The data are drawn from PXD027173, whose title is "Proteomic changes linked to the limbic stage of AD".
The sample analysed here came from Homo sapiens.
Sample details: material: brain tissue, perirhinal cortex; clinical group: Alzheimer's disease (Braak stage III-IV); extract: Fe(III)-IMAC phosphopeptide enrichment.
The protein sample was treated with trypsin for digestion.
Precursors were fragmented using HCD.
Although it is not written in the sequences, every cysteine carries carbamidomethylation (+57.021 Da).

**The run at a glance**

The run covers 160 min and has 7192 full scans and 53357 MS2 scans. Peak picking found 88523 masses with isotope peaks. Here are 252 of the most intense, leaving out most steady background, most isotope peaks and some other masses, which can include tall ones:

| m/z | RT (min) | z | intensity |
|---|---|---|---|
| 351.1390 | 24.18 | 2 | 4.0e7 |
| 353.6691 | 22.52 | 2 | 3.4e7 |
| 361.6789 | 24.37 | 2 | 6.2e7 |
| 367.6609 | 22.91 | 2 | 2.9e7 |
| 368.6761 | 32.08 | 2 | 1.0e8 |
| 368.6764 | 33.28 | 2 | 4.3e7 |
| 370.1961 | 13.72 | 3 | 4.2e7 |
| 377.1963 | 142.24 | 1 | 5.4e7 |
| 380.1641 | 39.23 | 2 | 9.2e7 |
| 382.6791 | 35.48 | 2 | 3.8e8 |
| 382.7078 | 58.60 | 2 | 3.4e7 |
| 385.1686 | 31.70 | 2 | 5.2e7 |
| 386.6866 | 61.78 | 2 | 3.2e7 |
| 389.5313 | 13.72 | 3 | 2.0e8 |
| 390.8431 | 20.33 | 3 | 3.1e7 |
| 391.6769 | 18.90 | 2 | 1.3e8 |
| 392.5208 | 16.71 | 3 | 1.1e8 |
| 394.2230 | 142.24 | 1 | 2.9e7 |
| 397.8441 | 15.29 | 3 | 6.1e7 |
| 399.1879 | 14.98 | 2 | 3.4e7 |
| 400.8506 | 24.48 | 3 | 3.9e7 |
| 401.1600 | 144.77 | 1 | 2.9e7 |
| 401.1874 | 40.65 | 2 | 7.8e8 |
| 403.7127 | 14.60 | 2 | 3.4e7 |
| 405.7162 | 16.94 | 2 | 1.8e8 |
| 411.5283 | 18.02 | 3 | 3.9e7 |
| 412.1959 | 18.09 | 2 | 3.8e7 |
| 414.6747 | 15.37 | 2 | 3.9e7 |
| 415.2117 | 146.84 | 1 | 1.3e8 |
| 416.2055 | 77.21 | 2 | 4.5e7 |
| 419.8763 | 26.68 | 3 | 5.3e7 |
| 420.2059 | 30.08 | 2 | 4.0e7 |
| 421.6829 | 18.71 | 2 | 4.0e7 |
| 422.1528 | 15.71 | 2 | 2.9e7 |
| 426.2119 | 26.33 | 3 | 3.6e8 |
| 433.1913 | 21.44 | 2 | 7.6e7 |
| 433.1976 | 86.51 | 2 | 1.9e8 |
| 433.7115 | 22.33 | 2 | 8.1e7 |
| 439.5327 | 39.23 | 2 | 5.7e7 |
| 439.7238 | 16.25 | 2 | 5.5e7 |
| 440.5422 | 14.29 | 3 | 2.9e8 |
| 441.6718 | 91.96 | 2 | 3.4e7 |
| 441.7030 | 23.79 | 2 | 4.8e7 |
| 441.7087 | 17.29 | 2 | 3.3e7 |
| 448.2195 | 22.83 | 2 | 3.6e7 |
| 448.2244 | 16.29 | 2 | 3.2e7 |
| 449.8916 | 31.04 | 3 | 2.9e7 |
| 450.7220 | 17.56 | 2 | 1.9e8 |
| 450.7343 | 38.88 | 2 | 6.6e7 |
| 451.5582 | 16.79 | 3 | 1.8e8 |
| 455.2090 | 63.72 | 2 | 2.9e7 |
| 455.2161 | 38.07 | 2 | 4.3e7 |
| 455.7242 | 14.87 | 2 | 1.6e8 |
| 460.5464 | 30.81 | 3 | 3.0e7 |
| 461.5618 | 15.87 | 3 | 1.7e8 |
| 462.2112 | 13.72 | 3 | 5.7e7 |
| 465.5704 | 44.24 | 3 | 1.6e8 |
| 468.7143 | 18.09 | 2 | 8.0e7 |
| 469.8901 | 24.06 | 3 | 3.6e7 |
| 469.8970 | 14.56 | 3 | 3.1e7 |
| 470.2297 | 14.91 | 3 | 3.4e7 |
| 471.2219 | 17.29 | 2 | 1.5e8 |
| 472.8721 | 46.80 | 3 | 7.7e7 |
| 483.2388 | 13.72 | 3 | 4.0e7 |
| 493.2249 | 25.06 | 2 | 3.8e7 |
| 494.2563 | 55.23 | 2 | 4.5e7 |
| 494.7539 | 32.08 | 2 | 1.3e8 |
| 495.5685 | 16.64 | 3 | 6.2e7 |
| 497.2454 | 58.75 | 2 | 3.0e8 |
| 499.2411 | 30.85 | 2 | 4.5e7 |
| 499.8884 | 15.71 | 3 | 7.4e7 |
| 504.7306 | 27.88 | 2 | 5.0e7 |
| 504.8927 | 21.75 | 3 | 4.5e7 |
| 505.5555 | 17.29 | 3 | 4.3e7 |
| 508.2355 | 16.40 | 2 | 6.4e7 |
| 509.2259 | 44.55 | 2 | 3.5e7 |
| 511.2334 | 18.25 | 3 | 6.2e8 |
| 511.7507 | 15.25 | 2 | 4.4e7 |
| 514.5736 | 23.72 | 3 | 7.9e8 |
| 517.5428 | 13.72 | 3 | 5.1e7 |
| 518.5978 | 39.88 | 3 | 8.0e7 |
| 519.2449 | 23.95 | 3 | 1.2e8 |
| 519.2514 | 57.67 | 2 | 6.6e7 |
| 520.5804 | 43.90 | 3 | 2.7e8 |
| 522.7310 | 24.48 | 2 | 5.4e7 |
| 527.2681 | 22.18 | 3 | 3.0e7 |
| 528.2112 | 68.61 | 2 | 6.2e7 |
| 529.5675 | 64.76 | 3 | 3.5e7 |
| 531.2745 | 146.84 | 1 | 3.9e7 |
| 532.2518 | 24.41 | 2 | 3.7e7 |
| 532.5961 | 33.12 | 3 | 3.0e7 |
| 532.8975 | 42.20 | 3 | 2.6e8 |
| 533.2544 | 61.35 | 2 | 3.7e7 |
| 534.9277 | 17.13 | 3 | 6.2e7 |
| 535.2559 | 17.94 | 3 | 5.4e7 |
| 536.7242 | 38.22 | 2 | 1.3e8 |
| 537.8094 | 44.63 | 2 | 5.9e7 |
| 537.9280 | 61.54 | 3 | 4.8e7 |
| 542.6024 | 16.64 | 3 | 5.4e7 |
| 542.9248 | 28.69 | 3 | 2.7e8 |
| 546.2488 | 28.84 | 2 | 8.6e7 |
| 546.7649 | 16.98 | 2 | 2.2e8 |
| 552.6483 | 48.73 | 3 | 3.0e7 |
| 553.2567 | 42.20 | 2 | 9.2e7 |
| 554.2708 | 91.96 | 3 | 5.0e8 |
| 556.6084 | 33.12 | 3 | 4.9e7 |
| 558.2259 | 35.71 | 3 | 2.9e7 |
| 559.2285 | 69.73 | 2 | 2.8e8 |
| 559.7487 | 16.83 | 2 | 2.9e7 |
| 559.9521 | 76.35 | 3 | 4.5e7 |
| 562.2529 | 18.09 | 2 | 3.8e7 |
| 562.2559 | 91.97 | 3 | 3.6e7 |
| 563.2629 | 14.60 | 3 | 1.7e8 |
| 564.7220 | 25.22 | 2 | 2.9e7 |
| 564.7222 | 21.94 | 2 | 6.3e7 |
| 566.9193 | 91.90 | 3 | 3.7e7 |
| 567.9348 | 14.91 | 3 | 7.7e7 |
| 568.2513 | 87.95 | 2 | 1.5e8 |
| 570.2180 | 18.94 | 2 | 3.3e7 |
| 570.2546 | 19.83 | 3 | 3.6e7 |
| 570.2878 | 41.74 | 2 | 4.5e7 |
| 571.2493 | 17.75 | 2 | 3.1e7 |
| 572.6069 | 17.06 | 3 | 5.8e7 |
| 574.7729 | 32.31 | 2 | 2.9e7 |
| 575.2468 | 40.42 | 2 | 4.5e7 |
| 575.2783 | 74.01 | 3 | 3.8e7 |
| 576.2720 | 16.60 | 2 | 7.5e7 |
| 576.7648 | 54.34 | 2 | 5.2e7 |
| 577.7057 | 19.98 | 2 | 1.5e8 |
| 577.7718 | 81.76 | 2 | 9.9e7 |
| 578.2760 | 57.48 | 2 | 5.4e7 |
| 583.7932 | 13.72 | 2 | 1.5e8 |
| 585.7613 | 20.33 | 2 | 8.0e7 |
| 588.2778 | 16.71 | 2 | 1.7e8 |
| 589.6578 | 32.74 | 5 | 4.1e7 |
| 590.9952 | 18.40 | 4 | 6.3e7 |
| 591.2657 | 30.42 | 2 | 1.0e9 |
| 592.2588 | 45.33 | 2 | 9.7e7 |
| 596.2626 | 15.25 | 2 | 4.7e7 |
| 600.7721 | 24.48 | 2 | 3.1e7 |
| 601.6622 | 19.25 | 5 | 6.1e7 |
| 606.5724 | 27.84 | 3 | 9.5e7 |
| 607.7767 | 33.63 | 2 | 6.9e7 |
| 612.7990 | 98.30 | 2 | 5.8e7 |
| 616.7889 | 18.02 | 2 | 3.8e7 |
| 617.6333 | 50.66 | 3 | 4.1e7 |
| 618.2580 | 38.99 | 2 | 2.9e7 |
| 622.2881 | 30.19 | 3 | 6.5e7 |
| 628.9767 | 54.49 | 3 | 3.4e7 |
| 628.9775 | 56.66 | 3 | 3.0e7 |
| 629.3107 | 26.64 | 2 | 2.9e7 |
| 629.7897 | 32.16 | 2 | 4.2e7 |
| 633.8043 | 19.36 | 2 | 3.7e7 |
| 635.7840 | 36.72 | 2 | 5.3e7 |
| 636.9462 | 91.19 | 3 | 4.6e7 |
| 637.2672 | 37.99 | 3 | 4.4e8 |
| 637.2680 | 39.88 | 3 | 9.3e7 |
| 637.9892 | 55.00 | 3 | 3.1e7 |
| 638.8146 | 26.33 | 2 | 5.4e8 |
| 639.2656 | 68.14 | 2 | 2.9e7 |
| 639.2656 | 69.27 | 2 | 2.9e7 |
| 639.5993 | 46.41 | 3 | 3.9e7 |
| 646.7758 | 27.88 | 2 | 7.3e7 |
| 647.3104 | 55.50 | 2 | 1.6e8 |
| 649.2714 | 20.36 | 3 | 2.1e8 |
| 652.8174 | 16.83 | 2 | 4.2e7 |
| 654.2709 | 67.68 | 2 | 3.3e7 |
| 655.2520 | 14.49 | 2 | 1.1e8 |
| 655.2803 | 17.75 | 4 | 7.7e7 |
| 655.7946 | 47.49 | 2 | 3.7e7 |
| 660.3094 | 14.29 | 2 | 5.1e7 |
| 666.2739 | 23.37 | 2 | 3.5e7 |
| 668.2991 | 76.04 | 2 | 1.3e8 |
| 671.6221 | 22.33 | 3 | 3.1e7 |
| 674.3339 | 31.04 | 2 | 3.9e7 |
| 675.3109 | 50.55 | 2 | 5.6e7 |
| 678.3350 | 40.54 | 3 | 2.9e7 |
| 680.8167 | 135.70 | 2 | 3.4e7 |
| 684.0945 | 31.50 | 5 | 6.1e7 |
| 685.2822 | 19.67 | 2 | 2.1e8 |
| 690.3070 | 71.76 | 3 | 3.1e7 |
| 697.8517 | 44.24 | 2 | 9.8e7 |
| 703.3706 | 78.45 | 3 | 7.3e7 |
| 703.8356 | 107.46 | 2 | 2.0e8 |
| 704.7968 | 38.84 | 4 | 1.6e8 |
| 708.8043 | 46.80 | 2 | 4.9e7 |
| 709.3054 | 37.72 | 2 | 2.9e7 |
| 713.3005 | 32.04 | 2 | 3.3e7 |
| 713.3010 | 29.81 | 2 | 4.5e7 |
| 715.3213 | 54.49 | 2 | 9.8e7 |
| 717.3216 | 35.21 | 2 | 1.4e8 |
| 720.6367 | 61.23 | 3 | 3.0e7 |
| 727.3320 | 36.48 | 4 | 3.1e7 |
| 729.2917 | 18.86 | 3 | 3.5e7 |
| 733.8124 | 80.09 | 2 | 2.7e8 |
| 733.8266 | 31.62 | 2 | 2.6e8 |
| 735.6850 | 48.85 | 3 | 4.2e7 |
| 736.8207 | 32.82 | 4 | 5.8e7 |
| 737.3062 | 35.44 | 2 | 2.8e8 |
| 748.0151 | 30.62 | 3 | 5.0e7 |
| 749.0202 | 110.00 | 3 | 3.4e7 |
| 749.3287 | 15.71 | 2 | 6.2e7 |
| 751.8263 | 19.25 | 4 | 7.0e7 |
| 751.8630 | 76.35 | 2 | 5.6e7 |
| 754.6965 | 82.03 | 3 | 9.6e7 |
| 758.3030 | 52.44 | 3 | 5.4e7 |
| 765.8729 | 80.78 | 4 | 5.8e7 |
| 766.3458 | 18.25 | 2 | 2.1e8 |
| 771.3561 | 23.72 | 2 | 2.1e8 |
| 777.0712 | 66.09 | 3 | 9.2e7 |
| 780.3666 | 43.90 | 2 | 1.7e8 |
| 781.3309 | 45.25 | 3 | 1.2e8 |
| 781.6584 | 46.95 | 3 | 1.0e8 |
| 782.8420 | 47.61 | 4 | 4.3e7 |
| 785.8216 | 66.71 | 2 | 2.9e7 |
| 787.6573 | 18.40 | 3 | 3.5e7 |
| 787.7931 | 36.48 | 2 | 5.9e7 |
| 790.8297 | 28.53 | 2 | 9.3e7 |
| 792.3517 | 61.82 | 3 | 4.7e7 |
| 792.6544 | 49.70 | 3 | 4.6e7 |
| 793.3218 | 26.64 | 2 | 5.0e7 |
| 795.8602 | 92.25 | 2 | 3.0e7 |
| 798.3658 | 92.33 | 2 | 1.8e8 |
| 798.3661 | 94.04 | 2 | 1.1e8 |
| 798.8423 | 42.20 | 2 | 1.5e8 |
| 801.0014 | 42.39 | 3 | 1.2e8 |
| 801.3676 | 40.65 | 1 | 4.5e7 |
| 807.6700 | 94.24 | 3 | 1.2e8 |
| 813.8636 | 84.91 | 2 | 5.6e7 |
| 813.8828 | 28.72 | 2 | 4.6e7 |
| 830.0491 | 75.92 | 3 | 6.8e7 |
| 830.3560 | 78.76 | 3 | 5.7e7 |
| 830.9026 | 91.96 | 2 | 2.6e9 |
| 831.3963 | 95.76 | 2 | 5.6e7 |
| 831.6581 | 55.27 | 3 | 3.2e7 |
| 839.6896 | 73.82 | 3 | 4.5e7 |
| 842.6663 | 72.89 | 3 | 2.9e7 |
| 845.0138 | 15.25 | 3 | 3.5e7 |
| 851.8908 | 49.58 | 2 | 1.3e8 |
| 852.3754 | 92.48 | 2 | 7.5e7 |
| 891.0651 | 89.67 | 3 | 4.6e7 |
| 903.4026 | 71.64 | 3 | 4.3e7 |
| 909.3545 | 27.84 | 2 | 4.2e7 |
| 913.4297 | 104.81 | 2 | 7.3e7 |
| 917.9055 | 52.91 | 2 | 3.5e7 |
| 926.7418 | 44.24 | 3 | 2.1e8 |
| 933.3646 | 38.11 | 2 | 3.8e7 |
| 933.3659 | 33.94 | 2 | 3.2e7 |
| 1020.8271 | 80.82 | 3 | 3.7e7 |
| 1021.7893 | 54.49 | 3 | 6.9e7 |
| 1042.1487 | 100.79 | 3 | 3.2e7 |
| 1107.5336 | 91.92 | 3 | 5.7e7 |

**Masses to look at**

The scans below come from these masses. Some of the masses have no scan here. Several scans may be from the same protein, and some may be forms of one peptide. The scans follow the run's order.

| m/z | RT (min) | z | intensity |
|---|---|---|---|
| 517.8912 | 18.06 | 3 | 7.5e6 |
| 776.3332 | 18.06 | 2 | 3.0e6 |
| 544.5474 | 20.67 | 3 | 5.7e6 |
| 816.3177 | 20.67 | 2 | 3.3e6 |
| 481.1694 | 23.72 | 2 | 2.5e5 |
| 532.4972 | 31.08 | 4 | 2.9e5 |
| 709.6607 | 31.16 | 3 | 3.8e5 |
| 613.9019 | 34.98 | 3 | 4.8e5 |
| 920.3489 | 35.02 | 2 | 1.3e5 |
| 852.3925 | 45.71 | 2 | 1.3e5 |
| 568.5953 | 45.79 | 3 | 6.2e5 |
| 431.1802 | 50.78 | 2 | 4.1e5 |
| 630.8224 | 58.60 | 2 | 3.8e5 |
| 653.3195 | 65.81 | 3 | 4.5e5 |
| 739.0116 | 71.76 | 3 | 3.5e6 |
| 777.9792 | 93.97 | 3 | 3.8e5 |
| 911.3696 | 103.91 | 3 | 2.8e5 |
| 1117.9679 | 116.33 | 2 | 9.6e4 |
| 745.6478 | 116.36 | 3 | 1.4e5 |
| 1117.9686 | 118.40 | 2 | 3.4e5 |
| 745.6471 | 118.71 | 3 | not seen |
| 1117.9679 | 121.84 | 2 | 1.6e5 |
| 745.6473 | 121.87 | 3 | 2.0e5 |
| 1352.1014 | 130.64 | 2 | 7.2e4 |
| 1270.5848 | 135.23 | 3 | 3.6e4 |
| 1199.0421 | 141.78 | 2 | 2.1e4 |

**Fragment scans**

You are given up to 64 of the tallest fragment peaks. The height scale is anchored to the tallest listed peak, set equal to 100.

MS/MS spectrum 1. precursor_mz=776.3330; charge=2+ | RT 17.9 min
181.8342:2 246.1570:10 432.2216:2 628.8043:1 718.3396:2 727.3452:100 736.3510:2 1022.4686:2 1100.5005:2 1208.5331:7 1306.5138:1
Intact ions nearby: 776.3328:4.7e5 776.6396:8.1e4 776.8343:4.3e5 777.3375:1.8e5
Ranked matches:
1. AGS[+79.9663]RPQSPSGDADAR	very likely, 90%
Assigned peaks:
- 246.1570: y2 +AR
- 432.2216: y4 +AD
- 1100.5005: y11
- 628.8043: y12²⁺ +R
- 1306.5138: b13
- 1022.4686: b11-H3PO4
- 1208.5331: b13-H3PO4
- 727.3452: p-H3PO4²⁺

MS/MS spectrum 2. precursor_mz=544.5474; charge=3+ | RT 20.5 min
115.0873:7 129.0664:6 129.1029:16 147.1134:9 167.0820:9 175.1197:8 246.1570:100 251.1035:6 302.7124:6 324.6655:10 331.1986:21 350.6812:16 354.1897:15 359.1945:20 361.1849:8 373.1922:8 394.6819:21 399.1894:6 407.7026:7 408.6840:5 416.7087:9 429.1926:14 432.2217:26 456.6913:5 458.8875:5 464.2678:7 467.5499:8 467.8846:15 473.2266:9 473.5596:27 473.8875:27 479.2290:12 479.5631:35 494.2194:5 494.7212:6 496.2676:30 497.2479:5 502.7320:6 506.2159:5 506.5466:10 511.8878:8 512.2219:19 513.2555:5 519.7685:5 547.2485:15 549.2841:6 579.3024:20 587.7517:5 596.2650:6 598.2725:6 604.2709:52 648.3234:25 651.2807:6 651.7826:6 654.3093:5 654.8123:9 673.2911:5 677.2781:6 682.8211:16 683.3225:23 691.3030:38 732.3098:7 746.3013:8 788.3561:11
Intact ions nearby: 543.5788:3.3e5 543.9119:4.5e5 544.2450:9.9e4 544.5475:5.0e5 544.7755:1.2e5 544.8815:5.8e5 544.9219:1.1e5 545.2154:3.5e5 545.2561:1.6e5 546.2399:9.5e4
Ranked matches:
1. AGS[+79.9663]RPQS[+79.9663]PSGDADAR	near certain, 99%
Assigned peaks:
- 175.1197: y1 +R
- 246.1570: y2 +A
- 361.1849: y3 +D
- 432.2217: y4 +A
- 547.2485: y5 +D
- 604.2709: y6 +G
- 691.3030: y7 +S
- 788.3561: y8 +P
- 394.6819: y8²⁺
- 129.0664: b2 +AG
- 677.2781: b6
- 673.2911: y7-H2O
- 429.1926: y9-H3PO4²⁺
- 354.1897: b4-H3PO4
- 579.3024: b6-H3PO4
- 746.3013: b7-H3PO4
- 511.8878: p-H3PO4³⁺

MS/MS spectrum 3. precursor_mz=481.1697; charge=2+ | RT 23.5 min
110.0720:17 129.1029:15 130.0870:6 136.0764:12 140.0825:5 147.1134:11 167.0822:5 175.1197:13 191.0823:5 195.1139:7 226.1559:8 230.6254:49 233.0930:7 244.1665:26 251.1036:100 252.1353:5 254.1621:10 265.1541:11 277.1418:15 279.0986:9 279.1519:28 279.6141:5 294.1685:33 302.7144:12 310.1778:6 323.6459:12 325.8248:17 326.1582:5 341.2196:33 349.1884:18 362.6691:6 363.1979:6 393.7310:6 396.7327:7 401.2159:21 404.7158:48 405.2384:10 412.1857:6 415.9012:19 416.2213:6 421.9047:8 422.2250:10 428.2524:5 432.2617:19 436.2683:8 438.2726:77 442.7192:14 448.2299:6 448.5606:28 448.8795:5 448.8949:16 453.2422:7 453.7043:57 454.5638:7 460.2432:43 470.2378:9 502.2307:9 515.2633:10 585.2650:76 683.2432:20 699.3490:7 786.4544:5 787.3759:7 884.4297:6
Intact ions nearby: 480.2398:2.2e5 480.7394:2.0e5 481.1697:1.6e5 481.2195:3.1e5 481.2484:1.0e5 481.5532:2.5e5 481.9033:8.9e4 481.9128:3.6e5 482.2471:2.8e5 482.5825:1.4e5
Ranked matches:
1. DYDS[+79.9663]PER	near certain, 99%
Assigned peaks:
- 175.1197: y1 +R
- 401.2159: y3 +PE
- 683.2432: y5 +DS[+79.9663]
- 279.0986: b2 +DY
- 470.2378: y4-H3PO4
- 585.2650: y5-H3PO4
- 251.1036: a2
- 136.0764: imm. Y

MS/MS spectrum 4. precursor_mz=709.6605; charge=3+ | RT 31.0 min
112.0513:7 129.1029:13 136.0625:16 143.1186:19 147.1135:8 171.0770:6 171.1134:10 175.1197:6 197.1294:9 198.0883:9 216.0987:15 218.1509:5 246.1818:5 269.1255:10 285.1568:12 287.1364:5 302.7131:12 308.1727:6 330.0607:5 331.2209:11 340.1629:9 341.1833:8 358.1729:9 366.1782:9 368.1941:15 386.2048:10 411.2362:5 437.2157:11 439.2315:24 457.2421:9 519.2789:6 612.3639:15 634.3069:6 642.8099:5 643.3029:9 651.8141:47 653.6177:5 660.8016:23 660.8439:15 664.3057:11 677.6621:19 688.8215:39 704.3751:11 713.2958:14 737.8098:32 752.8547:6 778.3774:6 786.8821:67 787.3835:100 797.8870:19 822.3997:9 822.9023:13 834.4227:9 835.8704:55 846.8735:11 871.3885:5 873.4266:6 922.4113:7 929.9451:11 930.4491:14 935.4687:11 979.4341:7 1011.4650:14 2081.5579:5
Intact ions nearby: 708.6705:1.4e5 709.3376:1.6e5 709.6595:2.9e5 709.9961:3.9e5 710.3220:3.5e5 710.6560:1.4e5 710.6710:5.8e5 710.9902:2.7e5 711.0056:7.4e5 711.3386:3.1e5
Ranked matches:
1. AVNTAPVPGQT[+79.9663]PHDESDRR	very likely, 85%
2. something unlisted	long shot, 15%
Assigned peaks:
- 175.1197: y1 +R
- 331.2209: y2 +R
- 1011.4650: y8
- 737.8098: y12²⁺
- 835.8704: y14²⁺ +PV
- 871.3885: y15²⁺ +A
- 171.1134: b2 +AV
- 285.1568: b3 +N
- 386.2048: b4 +T
- 457.2421: b5 +A
- 688.8215: y12-H3PO4²⁺
- 786.8821: y14-H3PO4²⁺
- 822.3997: y15-H3PO4²⁺
- 929.9451: y17-H3PO4²⁺
- 368.1941: b4-H2O
- 439.2315: b5-H2O
- 143.1186: a2
- 269.1255: internal-NTA-H2O
- 287.1364: internal-NTA
- 787.3835: y14-H3PO4²⁺ 13C
- 822.9023: y15-H3PO4²⁺ 13C
- 930.4491: y17-H3PO4²⁺ 13C

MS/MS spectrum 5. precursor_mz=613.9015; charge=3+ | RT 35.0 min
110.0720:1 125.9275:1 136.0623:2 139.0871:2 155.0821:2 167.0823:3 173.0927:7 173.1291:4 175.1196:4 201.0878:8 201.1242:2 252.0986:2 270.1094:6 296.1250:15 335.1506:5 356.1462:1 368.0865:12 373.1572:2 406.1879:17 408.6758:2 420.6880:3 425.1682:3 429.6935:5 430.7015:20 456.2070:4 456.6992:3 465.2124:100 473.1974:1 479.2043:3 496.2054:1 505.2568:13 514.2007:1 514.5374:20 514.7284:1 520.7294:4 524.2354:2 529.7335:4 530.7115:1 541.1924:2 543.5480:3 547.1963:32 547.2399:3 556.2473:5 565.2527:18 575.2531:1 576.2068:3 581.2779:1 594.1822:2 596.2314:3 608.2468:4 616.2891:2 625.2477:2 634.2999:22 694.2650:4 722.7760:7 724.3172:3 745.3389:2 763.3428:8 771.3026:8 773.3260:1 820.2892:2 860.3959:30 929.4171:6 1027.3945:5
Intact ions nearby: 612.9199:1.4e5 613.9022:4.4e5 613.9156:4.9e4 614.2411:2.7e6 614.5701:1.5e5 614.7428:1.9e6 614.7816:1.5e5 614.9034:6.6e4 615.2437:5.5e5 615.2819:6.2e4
Ranked matches:
1. LSPGS[+79.9663]EEDEAHEGCSR	very likely, 90%
Assigned peaks:
- 175.1196: y1 +R
- 479.2043: y4 +GCS
- 608.2468: y5 +E
- 373.1572: y6²⁺ +H
- 408.6758: y7²⁺ +A
- 473.1974: y8²⁺ +E
- 530.7115: y9²⁺ +D
- 820.2892: y14²⁺
- 547.1963: y14³⁺
- 576.2068: y15³⁺ +S
- 201.1242: b2 +LS
- 694.2650: y12-H3PO4²⁺
- 722.7760: y13-H3PO4²⁺
- 771.3026: y14-H3PO4²⁺
- 173.1291: a2
- 110.0720: imm. H

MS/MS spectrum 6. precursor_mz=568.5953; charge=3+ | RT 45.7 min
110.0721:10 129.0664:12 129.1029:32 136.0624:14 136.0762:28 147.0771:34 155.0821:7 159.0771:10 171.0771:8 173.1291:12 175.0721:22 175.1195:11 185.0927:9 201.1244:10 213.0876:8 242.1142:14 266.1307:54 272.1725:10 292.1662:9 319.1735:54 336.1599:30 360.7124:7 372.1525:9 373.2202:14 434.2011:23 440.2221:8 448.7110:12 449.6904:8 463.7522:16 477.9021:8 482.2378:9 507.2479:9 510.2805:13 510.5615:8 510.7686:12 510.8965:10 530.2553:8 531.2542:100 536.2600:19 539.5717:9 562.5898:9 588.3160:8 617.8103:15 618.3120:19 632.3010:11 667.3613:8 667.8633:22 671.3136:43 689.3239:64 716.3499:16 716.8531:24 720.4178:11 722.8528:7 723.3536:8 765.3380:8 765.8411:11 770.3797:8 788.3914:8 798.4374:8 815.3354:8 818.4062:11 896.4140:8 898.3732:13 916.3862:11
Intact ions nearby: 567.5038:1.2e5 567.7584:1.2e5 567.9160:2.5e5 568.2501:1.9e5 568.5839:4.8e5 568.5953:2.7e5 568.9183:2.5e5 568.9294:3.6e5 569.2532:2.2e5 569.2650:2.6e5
Ranked matches:
1. YKNS[+79.9663]LETVGTPDSGR	near certain, 99%
Assigned peaks:
- 175.1195: y1 +R
- 319.1735: y3 +SG
- 434.2011: y4 +D
- 531.2542: y5 +P
- 266.1307: y5²⁺
- 632.3010: y6 +T
- 689.3239: y7 +G
- 788.3914: y8 +V
- 292.1662: b2 +YK
- 815.3354: b6
- 916.3862: b7 +T
- 765.3380: b14²⁺
- 671.3136: y7-H2O
- 336.1599: y7-H2O²⁺
- 770.3797: y8-H2O
- 588.3160: b5-H3PO4
- 818.4062: b7-H3PO4
- 898.3732: b7-H2O
- 449.6904: b7-H2O²⁺
- 716.3499: b14-H3PO4²⁺
- 562.5898: p-H2O³⁺
- 159.0771: internal-GT
- 173.1291: internal-TV-CO
- 185.0927: internal-PD-CO
- 201.1244: internal-TV
- 213.0876: internal-PD
- 136.0762: imm. Y
- 716.8531: b14-H3PO4²⁺ 13C
- 765.8411: b14²⁺ 13C

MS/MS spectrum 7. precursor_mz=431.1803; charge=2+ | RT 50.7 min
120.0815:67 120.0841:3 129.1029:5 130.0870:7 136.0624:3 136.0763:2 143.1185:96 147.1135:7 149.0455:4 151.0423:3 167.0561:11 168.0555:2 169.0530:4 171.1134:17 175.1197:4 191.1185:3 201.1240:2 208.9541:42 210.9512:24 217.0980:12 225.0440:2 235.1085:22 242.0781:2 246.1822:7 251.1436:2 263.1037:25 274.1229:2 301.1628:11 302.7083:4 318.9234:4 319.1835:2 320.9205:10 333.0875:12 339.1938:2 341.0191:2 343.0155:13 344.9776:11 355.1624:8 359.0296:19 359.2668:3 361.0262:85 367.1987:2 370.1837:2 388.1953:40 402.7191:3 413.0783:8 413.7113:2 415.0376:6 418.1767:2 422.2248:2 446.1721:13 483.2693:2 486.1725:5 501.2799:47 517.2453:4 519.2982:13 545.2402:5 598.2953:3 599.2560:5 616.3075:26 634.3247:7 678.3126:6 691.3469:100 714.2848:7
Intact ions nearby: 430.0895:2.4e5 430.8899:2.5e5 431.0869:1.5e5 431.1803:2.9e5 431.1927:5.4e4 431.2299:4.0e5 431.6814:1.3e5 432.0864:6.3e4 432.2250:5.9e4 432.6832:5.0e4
Ranked matches:
1. FDLSGS[+79.9663]R	toss-up, 60%
2. FDLS[+79.9663]GSR	toss-up, 40%
The doubt is over which residue is modified.
Assigned peaks for the leading candidate:
- 175.1197: y1 +R
- 486.1725: y4 +SGS[+79.9663]
- 599.2560: y5 +L
- 714.2848: y6 +D
- 263.1037: b2 +FD
- 301.1628: y3-H3PO4
- 388.1953: y4-H3PO4
- 501.2799: y5-H3PO4
- 251.1436: y5-H3PO4²⁺
- 616.3075: y6-H3PO4
- 235.1085: a2
- 120.0815: imm. F

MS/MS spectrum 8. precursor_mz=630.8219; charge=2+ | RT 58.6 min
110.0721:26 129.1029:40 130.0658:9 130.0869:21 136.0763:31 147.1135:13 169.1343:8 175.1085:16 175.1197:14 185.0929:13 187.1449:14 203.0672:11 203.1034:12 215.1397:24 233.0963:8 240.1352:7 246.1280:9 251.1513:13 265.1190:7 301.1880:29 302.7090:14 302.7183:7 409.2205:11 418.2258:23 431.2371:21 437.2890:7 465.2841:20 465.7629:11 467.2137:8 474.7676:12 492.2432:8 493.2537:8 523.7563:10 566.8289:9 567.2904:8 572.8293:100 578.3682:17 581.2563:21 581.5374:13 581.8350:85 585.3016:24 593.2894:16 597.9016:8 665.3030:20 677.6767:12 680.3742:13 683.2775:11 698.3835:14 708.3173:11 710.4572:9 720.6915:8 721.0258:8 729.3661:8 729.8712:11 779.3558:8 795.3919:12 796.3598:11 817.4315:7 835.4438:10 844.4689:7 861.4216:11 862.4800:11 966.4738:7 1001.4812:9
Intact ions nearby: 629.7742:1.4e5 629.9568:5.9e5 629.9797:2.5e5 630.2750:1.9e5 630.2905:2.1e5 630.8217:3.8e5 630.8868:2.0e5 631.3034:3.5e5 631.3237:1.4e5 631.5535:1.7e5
Ranked matches:
1. TLLHLGSS[+79.9663]APGK	toss-up, 60%
2. TLLHLGS[+79.9663]SAPGK	toss-up, 40%
The doubt is over which residue is modified.
Assigned peaks for the leading candidate:
- 147.1135: y1 +K
- 301.1880: y3 +PG
- 683.2775: y7
- 796.3598: y8 +L
- 467.2137: y9²⁺ +H
- 523.7563: y10²⁺ +L
- 215.1397: b2 +TL
- 465.2841: b4 +LH
- 578.3682: b5 +L
- 129.1029: y1-H2O
- 130.0869: y1-NH3
- 585.3016: y7-H3PO4
- 698.3835: y8-H3PO4
- 835.4438: y9-H3PO4
- 418.2258: y9-H3PO4²⁺
- 474.7676: y10-H3PO4²⁺
- 862.4800: b9-H3PO4
- 187.1449: a2
- 437.2890: a4
- 581.8350: p-H3PO4²⁺
- 110.0721: imm. H

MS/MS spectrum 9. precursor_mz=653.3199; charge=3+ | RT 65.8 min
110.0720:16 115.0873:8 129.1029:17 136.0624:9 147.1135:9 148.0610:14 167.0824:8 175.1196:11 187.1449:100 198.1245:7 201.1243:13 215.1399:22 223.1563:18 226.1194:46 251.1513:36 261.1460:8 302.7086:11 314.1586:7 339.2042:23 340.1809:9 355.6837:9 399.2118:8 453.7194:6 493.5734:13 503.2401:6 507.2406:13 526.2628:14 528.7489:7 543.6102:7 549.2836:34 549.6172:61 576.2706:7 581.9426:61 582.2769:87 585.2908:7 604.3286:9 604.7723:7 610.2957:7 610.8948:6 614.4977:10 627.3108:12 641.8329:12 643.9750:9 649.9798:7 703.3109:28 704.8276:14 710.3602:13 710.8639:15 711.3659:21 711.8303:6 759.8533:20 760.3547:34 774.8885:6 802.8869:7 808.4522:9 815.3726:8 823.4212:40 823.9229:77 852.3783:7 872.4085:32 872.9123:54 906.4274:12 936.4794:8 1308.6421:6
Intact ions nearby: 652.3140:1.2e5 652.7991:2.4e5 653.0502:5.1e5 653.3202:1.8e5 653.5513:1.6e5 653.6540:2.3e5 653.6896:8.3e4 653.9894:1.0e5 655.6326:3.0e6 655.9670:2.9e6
Ranked matches:
1. TLPQLPNEEKS[+79.9663]LESHR	very likely, 85%
2. something unlisted	long shot, 15%
Assigned peaks:
- 175.1196: y1 +R
- 399.2118: y3 +SH
- 703.3109: y11²⁺
- 759.8533: y12²⁺ +L
- 872.4085: y14²⁺ +PQ
- 581.9426: y14³⁺
- 215.1399: b2 +TL
- 710.3602: y6-H3PO4
- 355.6837: y6-H3PO4²⁺
- 710.8639: y12-H3PO4²⁺
- 823.4212: y14-H3PO4²⁺
- 815.3726: b14-NH3²⁺
- 187.1449: a2
- 339.2042: internal-LPQ
- 110.0720: imm. H
- 582.2769: y14³⁺ 13C
- 711.3659: y12-H3PO4²⁺ 13C
- 760.3547: y12²⁺ 13C
- 823.9229: y14-H3PO4²⁺ 13C
- 872.9123: y14²⁺ 13C

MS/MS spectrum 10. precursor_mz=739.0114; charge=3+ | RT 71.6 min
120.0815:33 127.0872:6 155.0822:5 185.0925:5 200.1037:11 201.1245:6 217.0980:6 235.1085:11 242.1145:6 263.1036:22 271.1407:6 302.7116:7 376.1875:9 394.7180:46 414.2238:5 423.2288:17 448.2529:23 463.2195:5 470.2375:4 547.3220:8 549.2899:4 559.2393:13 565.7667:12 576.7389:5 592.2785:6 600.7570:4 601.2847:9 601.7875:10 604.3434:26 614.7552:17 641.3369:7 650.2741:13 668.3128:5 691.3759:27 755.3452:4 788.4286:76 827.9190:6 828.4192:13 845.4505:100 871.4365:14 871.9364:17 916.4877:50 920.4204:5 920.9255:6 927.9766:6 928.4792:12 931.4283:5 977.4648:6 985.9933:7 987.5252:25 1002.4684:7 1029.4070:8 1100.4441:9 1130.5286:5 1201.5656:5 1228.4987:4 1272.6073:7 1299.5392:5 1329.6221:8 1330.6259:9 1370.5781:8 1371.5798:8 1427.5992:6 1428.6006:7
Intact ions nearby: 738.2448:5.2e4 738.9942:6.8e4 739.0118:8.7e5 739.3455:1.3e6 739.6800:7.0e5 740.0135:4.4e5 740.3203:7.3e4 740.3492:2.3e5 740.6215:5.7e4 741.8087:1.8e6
Ranked matches:
1. FDLSGS[+79.9663]RGEAQAAGPSGVSVSR	near certain, 98%
Assigned peaks:
- 448.2529: y4
- 547.3220: y5 +V
- 604.3434: y6 +G
- 691.3759: y7 +S
- 788.4286: y8 +P
- 394.7180: y8²⁺
- 845.4505: y9 +G
- 423.2288: y9²⁺
- 916.4877: y10 +A
- 987.5252: y11 +A
- 920.4204: y19²⁺
- 263.1036: b2 +FD
- 376.1875: b3 +L
- 463.2195: b4 +S
- 1029.4070: b9
- 1100.4441: b10 +A
- 1228.4987: b11 +Q
- 614.7552: b11²⁺
- 1299.5392: b12 +A
- 650.2741: b12²⁺
- 1370.5781: b13 +A
- 1427.5992: b14 +G
- 828.4192: y9-NH3
- 414.2238: y9-H2O²⁺
- 549.2899: y12-H2O²⁺
- 827.9190: y18-H3PO4²⁺
- 871.4365: y19-H3PO4²⁺
- 927.9766: y20-H3PO4²⁺
- 931.4283: b9-H3PO4
- 1002.4684: b10-H3PO4
- 1130.5286: b11-H3PO4
- 565.7667: b11-H3PO4²⁺
- 1201.5656: b12-H3PO4
- 601.2847: b12-H3PO4²⁺
- 1272.6073: b13-H3PO4
- 1329.6221: b14-H3PO4
- 235.1085: a2
- 127.0872: internal-GP-CO
- 155.0822: internal-GP
- 185.0925: internal-PS
- 200.1037: internal-AQ
- 201.1245: internal-LS
- 242.1145: internal-GPS
- 271.1407: internal-AQA
- 120.0815: imm. F
- 601.7875: b12-H3PO4²⁺ 13C
- 871.9364: y19-H3PO4²⁺ 13C
- 920.9255: y19²⁺ 13C
- 928.4792: y20-H3PO4²⁺ 13C
- 1330.6259: b14-H3PO4 13C
- 1371.5798: b13 13C
- 1428.6006: b14 13C

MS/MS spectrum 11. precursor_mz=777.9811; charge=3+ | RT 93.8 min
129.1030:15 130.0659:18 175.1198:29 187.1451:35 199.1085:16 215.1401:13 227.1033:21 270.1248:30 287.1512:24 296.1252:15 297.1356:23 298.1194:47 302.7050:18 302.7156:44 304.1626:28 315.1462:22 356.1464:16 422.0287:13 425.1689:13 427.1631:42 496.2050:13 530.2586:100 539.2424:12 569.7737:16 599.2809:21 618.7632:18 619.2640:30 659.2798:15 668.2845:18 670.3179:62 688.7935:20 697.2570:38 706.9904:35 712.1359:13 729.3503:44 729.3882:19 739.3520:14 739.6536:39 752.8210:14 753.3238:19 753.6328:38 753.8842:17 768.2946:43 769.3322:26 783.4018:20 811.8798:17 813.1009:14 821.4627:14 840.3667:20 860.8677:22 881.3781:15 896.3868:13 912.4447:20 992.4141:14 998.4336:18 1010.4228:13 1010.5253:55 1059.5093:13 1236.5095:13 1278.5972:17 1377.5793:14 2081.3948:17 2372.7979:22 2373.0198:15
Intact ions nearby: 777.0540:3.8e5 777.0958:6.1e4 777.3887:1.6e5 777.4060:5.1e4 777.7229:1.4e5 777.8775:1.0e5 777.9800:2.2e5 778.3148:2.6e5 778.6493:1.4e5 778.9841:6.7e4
Ranked matches:
1. QWEAGSAGAAS[+79.9663]PEELAS[+79.9663]PEER	near certain, 98%
Assigned peaks:
- 175.1198: y1 +R
- 304.1626: y2 +E
- 530.2586: y4 +PE
- 697.2570: y5 +S[+79.9663]
- 768.2946: y6 +A
- 881.3781: y7 +L
- 1010.4228: y8 +E
- 1236.5095: y10 +PE
- 618.7632: y10²⁺
- 315.1462: b2 +QW
- 659.2798: b6
- 599.2809: y5-H3PO4
- 670.3179: y6-H3PO4
- 783.4018: y7-H3PO4
- 912.4447: y8-H3PO4
- 992.4141: y8-H2O
- 569.7737: y10-H3PO4²⁺
- 688.7935: y12-H3PO4²⁺
- 752.8210: y14-H3PO4²⁺
- 297.1356: b2-H2O
- 298.1194: b2-NH3
- 427.1631: b3-NH3
- 769.3322: b8-H2O
- 840.3667: b9-H2O
- 998.4336: b11-H3PO4
- 287.1512: a2
- 199.1085: internal-PE-CO
- 227.1033: internal-PE
- 356.1464: internal-PEE
- 753.3238: y14-H3PO4²⁺ 13C

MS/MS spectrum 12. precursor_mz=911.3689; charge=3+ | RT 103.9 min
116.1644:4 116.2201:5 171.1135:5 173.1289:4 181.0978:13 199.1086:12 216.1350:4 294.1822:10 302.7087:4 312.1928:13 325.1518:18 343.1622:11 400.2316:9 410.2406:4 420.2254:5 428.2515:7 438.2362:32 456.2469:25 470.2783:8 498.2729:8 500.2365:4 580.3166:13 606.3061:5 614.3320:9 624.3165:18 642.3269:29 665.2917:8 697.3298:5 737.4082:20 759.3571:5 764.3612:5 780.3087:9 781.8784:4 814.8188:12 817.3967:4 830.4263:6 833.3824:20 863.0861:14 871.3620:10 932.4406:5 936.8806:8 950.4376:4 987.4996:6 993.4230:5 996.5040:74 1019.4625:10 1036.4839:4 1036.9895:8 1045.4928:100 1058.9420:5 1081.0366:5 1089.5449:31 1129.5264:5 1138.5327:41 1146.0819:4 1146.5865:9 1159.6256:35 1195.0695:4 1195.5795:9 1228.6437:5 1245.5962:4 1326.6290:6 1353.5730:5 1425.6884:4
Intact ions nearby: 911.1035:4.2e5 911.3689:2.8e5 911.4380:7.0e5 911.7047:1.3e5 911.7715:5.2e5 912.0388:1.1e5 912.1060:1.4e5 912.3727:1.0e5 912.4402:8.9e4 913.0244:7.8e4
Ranked matches:
1. SLTSEMLMLS[+79.9663]PGSEEDEAHEGCSR	likely, 80%
2. SLTSEMLMLSPGSEEDEAHEGCS[+79.9663]R	long shot, 5%
The doubt is over which residue is modified.
Assigned peaks for the leading candidate:
- 780.3087: y14²⁺
- 814.8188: y15-H3PO4²⁺
- 871.3620: y16-H3PO4²⁺
- 936.8806: y17-H3PO4²⁺
- 993.4230: y18-H3PO4²⁺
- 1058.9420: y19-H3PO4²⁺
- 500.2365: b5-H2O
- 173.1289: a2

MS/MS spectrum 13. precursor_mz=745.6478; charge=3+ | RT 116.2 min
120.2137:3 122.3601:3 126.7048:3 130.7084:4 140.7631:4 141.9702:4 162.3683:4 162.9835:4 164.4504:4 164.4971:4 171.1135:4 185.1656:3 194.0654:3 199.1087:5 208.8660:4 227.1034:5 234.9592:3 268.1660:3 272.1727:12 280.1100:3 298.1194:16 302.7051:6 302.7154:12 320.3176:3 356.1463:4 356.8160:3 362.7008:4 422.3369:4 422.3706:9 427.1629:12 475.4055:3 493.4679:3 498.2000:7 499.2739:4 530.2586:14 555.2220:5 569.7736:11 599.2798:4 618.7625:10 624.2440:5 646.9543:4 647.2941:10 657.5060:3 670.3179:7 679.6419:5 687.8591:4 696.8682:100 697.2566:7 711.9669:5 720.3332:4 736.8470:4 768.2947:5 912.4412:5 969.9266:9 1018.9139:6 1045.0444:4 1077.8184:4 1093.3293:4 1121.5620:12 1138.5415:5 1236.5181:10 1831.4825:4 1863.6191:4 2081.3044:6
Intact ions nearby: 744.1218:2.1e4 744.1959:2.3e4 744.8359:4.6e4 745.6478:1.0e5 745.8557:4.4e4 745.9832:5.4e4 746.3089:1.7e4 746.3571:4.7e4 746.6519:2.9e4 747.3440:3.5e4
Against scan 11, this peptide measures about 97.00 Da lighter. Recurring here: that scan's y4, y5, y6, y10 and y10²⁺.
Ranked matches:
1. [-17.0265]-QWEAGSAGAASPEELAS[+79.9663]PEER	very likely, 90%
Assigned peaks:
- 530.2586: y4
- 697.2566: y5 +S[+79.9663]
- 768.2947: y6 +A
- 1236.5181: y10
- 618.7625: y10²⁺
- 298.1194: b2 +[-17.0265]-QW
- 427.1629: b3 +E
- 498.2000: b4 +A
- 555.2220: b5 +G
- 599.2798: y5-H3PO4
- 670.3179: y6-H3PO4
- 912.4412: y8-H3PO4
- 1138.5415: y10-H3PO4
- 569.7736: y10-H3PO4²⁺
- 280.1100: b2-H2O
- 624.2440: b6-H2O
- 356.1463: internal-PEE

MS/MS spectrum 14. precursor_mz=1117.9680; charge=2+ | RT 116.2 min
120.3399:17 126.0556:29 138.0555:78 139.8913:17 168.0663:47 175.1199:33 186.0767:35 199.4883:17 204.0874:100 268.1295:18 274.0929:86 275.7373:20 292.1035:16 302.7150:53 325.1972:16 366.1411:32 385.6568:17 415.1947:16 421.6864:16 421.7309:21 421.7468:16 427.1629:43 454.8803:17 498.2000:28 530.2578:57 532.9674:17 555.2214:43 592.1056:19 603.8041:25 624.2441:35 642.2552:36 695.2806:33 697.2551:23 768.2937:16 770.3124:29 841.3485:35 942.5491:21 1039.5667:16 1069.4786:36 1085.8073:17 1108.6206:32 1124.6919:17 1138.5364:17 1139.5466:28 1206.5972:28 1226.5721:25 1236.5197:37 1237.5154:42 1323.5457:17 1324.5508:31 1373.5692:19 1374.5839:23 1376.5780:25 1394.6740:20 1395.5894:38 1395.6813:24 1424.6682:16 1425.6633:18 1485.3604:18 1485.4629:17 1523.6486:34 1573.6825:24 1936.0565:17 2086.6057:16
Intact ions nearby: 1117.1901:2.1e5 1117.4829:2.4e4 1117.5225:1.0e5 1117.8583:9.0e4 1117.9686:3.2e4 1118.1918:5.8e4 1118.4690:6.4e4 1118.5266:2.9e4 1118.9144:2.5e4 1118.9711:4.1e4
Same neutral mass as scan 13, at another charge and at about the same time. The peaks in common include scan 13's b3, b4, b5, y4, y5, y6 and y10.
Ranked matches:
1. [-17.0265]-QWEAGSAGAASPEELAS[+79.9663]PEER	near certain, 99%
Assigned peaks:
- 175.1199: y1 +R
- 530.2578: y4 +PEE
- 697.2551: y5 +S[+79.9663]
- 768.2937: y6 +A
- 1236.5197: y10
- 1323.5457: y11 +S
- 427.1629: b3 +[-17.0265]-QWE
- 498.2000: b4 +A
- 555.2214: b5 +G
- 642.2552: b6 +S
- 770.3124: b8 +AG
- 841.3485: b9 +A
- 415.1947: y3-H2O
- 1138.5364: y10-H3PO4
- 1376.5780: y12-H2O
- 1424.6682: y14-H3PO4
- 624.2441: b6-H2O
- 695.2806: b7-H2O
- 1237.5154: y10 13C
- 1425.6633: y14-H3PO4 13C

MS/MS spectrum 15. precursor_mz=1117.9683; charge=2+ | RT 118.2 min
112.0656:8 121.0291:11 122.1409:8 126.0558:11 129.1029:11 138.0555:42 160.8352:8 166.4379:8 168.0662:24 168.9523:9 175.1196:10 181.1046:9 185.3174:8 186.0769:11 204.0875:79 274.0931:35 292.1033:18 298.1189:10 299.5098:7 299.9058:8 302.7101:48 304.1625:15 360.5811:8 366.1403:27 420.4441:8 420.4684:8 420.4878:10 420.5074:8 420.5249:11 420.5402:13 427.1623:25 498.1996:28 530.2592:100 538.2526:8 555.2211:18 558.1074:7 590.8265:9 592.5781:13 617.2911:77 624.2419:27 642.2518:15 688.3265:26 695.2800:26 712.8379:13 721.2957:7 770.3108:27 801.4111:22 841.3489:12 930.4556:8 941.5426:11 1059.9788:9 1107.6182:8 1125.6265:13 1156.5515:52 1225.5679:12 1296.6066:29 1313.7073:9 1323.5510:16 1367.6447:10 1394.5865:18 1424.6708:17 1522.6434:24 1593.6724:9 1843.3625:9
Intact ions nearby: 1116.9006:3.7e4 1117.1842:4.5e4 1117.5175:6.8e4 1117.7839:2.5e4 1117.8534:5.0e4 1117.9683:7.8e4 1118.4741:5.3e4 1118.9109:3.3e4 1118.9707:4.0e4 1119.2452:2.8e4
The same neutral mass as scan 13, at another charge, but 2 min later. A modification may sit on another residue here, which would move the fragments between the two sites. Recurring here: scan 13's b2, b3, b4, b5 and y4.
Ranked matches:
1. [-17.0265]-QWEAGSAGAAS[+79.9663]PEELASPEER	near certain, 99%
Assigned peaks:
- 175.1196: y1 +R
- 304.1625: y2 +E
- 530.2592: y4 +PE
- 617.2911: y5 +S
- 688.3265: y6 +A
- 801.4111: y7 +L
- 930.4556: y8 +E
- 1156.5515: y10 +PE
- 1323.5510: y11 +S[+79.9663]
- 1394.5865: y12 +A
- 1522.6434: y14 +GA
- 1593.6724: y15 +A
- 298.1189: b2 +[-17.0265]-QW
- 427.1623: b3 +E
- 498.1996: b4 +A
- 555.2211: b5 +G
- 642.2518: b6 +S
- 770.3108: b8 +AG
- 841.3489: b9 +A
- 1225.5679: y11-H3PO4
- 1296.6066: y12-H3PO4
- 1367.6447: y13-H3PO4
- 1424.6708: y14-H3PO4
- 712.8379: y14-H3PO4²⁺
- 624.2419: b6-H2O
- 695.2800: b7-H2O

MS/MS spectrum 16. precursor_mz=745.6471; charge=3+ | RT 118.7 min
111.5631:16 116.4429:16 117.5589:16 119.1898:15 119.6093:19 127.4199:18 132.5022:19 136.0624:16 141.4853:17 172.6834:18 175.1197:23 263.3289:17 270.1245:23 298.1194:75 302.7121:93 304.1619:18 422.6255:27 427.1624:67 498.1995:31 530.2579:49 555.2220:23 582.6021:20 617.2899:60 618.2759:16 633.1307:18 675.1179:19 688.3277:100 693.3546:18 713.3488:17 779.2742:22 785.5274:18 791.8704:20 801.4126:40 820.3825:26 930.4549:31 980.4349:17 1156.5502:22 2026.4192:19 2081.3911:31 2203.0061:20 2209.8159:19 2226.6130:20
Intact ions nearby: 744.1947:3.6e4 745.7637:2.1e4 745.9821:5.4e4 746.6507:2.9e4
Same neutral mass as scan 14, at another charge, but 2 min later. A modification may sit on another residue here, which would move the fragments between the two sites. The peaks in common include scan 14's b3, b4, b5, y1 and y4.
Ranked matches:
1. [-17.0265]-QWEAGSAGAAS[+79.9663]PEELASPEER	very likely, 90%
2. [-17.0265]-QWEAGS[+79.9663]AGAASPEELASPEER	long shot, 10%
The doubt is over which residue is modified.
Assigned peaks for the leading candidate:
- 175.1197: y1 +R
- 304.1619: y2 +E
- 530.2579: y4 +PE
- 617.2899: y5 +S
- 688.3277: y6 +A
- 801.4126: y7 +L
- 930.4549: y8 +E
- 1156.5502: y10 +PE
- 298.1194: b2 +[-17.0265]-QW
- 427.1624: b3 +E
- 498.1995: b4 +A
- 555.2220: b5 +G
- 791.8704: y16-H3PO4²⁺
- 820.3825: y17-H3PO4²⁺
- 270.1245: a2

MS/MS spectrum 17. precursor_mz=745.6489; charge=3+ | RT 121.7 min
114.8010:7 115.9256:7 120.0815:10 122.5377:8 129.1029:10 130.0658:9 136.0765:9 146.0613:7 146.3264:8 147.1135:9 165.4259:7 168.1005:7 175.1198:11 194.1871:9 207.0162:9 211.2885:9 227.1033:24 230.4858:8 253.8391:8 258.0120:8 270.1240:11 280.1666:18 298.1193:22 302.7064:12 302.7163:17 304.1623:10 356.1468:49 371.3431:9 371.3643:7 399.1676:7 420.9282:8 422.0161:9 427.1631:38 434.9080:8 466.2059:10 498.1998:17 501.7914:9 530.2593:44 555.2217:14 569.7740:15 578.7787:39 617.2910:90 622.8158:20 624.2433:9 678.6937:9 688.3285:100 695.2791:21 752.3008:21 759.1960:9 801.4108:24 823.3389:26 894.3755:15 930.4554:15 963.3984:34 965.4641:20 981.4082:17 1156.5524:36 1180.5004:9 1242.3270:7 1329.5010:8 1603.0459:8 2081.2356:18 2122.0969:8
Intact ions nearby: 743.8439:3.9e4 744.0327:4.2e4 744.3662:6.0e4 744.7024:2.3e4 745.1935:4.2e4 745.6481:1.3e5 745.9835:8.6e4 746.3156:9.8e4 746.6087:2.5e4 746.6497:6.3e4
The same neutral mass as scan 15, in a different charge state, but 4 min later. A modification may sit on another residue here, which would move the fragments between the two sites. Shared peaks include scan 15's y1, y2, y4, y5, y6, y7, y8 and y10.
Ranked matches:
1. [-17.0265]-QWEAGS[+79.9663]AGAASPEELASPEER	very likely, 90%
2. [-17.0265]-QWEAGSAGAAS[+79.9663]PEELASPEER	long shot, 5%
The doubt is over which residue is modified.
Assigned peaks for the leading candidate:
- 175.1198: y1 +R
- 304.1623: y2 +E
- 530.2593: y4 +PE
- 617.2910: y5 +S
- 688.3285: y6 +A
- 801.4108: y7 +L
- 930.4554: y8 +E
- 1156.5524: y10 +PE
- 578.7787: y10²⁺
- 298.1193: b2 +[-17.0265]-QW
- 427.1631: b3 +E
- 498.1998: b4 +A
- 555.2217: b5 +G
- 569.7740: y10-H2O²⁺
- 624.2433: b6-H3PO4
- 695.2791: b7-H3PO4
- 752.3008: b8-H3PO4
- 823.3389: b9-H3PO4
- 894.3755: b10-H3PO4
- 981.4082: b11-H3PO4
- 270.1240: a2
- 399.1676: a3
- 227.1033: internal-PE
- 356.1468: internal-PEE

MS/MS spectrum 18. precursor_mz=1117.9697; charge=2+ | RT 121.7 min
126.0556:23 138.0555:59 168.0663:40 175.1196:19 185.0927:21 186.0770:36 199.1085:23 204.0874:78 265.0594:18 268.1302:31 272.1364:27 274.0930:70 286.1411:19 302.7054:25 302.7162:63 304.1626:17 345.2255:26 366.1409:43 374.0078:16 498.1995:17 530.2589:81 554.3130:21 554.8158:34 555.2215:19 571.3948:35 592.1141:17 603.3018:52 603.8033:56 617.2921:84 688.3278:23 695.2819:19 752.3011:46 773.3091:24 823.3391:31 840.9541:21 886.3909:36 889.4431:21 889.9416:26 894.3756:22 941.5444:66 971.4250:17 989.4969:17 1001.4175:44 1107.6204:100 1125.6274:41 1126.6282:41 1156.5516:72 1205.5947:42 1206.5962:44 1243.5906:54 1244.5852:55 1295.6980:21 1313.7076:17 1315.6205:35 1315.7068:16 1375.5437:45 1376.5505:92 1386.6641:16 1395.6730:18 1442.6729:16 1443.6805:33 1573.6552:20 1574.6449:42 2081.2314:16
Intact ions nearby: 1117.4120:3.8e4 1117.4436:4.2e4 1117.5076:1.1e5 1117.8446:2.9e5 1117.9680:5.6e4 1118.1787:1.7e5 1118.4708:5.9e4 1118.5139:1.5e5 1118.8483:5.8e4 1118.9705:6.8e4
Same neutral mass as scan 17, at another charge and at about the same time. Recurring here: scan 17's b4, b5, y1, y2, y4, y5, y6 and y10.
Ranked matches:
1. [-17.0265]-QWEAGS[+79.9663]AGAASPEELASPEER	near certain, 98%
Assigned peaks:
- 175.1196: y1 +R
- 304.1626: y2 +E
- 530.2589: y4 +PE
- 617.2921: y5 +S
- 688.3278: y6 +A
- 1156.5516: y10
- 1243.5906: y11 +S
- 1442.6729: y14 +GAA
- 498.1995: b4
- 555.2215: b5 +G
- 695.2819: b7-H3PO4
- 752.3011: b8-H3PO4
- 823.3391: b9-H3PO4
- 894.3756: b10-H3PO4
- 1244.5852: y11 13C

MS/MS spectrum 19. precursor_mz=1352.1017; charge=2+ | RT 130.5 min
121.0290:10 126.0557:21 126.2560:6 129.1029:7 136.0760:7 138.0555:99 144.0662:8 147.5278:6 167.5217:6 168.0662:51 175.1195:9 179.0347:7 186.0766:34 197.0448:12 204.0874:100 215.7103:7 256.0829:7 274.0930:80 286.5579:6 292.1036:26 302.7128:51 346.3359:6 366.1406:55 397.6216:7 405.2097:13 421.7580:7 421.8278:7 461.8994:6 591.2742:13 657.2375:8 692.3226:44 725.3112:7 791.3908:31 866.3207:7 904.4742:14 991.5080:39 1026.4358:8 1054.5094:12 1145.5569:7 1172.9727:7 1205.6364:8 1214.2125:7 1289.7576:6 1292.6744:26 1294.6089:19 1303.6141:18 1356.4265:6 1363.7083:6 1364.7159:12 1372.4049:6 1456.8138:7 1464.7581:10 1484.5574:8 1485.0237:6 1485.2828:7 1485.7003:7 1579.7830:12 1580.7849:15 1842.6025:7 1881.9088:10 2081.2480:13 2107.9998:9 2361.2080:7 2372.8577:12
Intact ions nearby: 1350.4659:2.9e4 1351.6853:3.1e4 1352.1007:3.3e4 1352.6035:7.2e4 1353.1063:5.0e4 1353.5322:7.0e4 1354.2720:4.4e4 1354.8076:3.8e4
Ranked matches:
1. DNSIS[+79.9663]PESDVDTASTISLVTGETER	likely, 70%
2. DNS[+79.9663]ISPESDVDTASTISLVTGETER	long shot, 25%
The doubt is over which residue is modified.
Assigned peaks for the leading candidate:
- 175.1195: y1 +R
- 405.2097: y3 +TE
- 591.2742: y5 +GE
- 692.3226: y6 +T
- 791.3908: y7 +V
- 904.4742: y8 +L
- 991.5080: y9 +S
- 1205.6364: y11 +TI
- 1292.6744: y12 +S
- 1363.7083: y13 +A
- 1464.7581: y14 +T
- 1579.7830: y15 +D
- 725.3112: b7-H3PO4
- 1026.4358: b10-H3PO4
- 1580.7849: y15 13C

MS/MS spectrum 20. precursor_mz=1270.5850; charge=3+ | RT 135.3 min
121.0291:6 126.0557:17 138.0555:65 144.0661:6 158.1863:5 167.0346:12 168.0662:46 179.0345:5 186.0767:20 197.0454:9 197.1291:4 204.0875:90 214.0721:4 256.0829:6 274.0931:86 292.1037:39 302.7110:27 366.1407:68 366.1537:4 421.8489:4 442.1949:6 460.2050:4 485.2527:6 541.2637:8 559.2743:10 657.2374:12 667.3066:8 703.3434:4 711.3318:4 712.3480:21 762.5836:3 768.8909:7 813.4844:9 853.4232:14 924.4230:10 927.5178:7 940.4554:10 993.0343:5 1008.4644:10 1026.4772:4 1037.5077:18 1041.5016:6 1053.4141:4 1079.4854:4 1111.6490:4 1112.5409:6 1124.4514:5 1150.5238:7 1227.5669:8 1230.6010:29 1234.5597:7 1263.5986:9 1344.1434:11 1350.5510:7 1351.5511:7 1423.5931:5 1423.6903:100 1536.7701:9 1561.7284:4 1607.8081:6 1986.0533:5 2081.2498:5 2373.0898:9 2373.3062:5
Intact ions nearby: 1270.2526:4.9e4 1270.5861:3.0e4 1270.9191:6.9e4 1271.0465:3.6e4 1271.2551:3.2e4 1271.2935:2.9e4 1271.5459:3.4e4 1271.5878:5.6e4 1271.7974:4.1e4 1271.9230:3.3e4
Ranked matches:
1. EASTAVST[+79.9663]PEAPEPPSQEQWAIPVDATSPVGDFYR	toss-up, 50%
2. EASTAVS[+79.9663]TPEAPEPPSQEQWAIPVDATSPVGDFYR	long shot, 35%
The doubt is over which residue is modified.
Assigned peaks for the leading candidate:
- 485.2527: y3 +FYR
- 853.4232: y7
- 940.4554: y8 +S
- 1041.5016: y9 +T
- 1112.5409: y10 +A
- 1227.5669: y11 +D
- 1423.6903: y13 +PV
- 712.3480: y13²⁺
- 1536.7701: y14 +I
- 768.8909: y14²⁺
- 1607.8081: y15 +A
- 1230.6010: y22²⁺
- 460.2050: b5
- 559.2743: b6 +V
- 1053.4141: b10
- 1124.4514: b11 +A
- 1350.5510: b13 +PE
- 703.3434: y13-H2O²⁺
- 442.1949: b5-H2O
- 541.2637: b6-H2O
- 1026.4772: b11-H3PO4
- 667.3066: internal-PPSQEQ
- 1351.5511: b13 13C

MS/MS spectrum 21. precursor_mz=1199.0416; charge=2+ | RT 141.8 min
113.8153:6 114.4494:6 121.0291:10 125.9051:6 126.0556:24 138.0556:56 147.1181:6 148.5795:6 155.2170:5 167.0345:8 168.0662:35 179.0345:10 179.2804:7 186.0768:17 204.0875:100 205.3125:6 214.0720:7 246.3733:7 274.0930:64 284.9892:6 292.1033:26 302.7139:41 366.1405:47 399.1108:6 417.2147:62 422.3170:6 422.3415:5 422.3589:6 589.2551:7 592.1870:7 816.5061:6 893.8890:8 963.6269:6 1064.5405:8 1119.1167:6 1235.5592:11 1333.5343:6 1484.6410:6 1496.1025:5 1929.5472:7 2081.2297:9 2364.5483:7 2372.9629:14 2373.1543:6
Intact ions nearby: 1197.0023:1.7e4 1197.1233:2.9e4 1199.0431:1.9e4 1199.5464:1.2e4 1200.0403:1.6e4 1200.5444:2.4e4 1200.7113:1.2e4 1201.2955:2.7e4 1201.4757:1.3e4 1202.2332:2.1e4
Ranked matches:
1. VWLEDPAS[+79.9663]PEEPGEPAPVPPGF	toss-up, 50%
2. something unlisted	toss-up, 50%
Assigned peaks:
- 417.2147: y4
- 1064.5405: y11
- 1333.5343: b11
- 1235.5592: b11-H3PO4

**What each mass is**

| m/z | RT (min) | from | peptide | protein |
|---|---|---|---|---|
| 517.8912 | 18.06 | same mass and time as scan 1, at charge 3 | AGS[+79.9663]RPQSPSGDADAR | KBTBD11 |
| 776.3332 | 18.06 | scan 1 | AGS[+79.9663]RPQSPSGDADAR | KBTBD11 |
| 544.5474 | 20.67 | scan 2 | AGS[+79.9663]RPQS[+79.9663]PSGDADAR | KBTBD11 |
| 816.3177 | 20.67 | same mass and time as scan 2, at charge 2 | AGS[+79.9663]RPQS[+79.9663]PSGDADAR | KBTBD11 |
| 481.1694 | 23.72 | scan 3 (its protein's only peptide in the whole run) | DYDS[+79.9663]PER | RBM5 (rests on one peptide) |
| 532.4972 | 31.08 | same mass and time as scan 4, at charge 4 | AVNTAPVPGQT[+79.9663]PHDESDRR | SYT7 |
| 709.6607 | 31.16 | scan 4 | AVNTAPVPGQT[+79.9663]PHDESDRR | SYT7 |
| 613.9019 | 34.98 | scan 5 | LSPGS[+79.9663]EEDEAHEGCSR | SYT7 |
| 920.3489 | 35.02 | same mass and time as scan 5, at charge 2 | LSPGS[+79.9663]EEDEAHEGCSR | SYT7 |
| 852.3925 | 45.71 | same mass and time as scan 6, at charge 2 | YKNS[+79.9663]LETVGTPDSGR | SYT7 |
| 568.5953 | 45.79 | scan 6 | YKNS[+79.9663]LETVGTPDSGR | SYT7 |
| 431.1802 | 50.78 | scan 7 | FDLSGS[+79.9663]R (site uncertain) | KBTBD11 |
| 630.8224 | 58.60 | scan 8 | TLLHLGSS[+79.9663]APGK (site uncertain) | CEP170 |
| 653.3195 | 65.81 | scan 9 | TLPQLPNEEKS[+79.9663]LESHR | CEP170 |
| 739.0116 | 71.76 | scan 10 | FDLSGS[+79.9663]RGEAQAAGPSGVSVSR | KBTBD11 |
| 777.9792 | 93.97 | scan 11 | QWEAGSAGAAS[+79.9663]PEELAS[+79.9663]PEER | KBTBD11 |
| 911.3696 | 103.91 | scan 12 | SLTSEMLMLS[+79.9663]PGSEEDEAHEGCSR (site uncertain) | SYT7 |
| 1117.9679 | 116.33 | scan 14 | [-17.0265]-QWEAGSAGAASPEELAS[+79.9663]PEER | KBTBD11 |
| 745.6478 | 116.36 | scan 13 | [-17.0265]-QWEAGSAGAASPEELAS[+79.9663]PEER | KBTBD11 |
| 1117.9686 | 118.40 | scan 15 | [-17.0265]-QWEAGSAGAAS[+79.9663]PEELASPEER | KBTBD11 |
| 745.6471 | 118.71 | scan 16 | [-17.0265]-QWEAGSAGAAS[+79.9663]PEELASPEER (site uncertain) | KBTBD11 |
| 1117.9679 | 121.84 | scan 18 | [-17.0265]-QWEAGS[+79.9663]AGAASPEELASPEER | KBTBD11 |
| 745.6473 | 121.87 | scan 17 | [-17.0265]-QWEAGS[+79.9663]AGAASPEELASPEER (site uncertain) | KBTBD11 |
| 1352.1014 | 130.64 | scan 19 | DNSIS[+79.9663]PESDVDTASTISLVTGETER (site uncertain) | CEP170 |
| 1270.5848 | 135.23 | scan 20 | EASTAVST[+79.9663]PEAPEPPSQEQWAIPVDATSPVGDFYR (site uncertain) | SKIC2 |
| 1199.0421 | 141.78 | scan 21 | VWLEDPAS[+79.9663]PEEPGEPAPVPPGF (uncertain) | KBTBD11, if the peptide is right |

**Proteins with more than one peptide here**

- Scans 1, 2, 7, 10, 11, 13, 14, 15, 16, 17 and 18: 4 peptides of Kelch repeat and BTB domain-containing protein 11 (KBTBD11, O94819). These scans cover residues 77-97, 308-322 and 505-526 of its 623 residues. Scan 21 may belong here too.
- Scans 4, 5, 6 and 12: 4 peptides of Synaptotagmin-7 (SYT7, O43581). These scans cover residues 49-63, 79-97 and 110-133 of its 403 residues.
- Scans 8, 9 and 19: 3 peptides of Centrosomal protein of 170 kDa (CEP170, Q5SW79). These scans cover residues 644-659, 718-729 and 926-950 of its 1584 residues.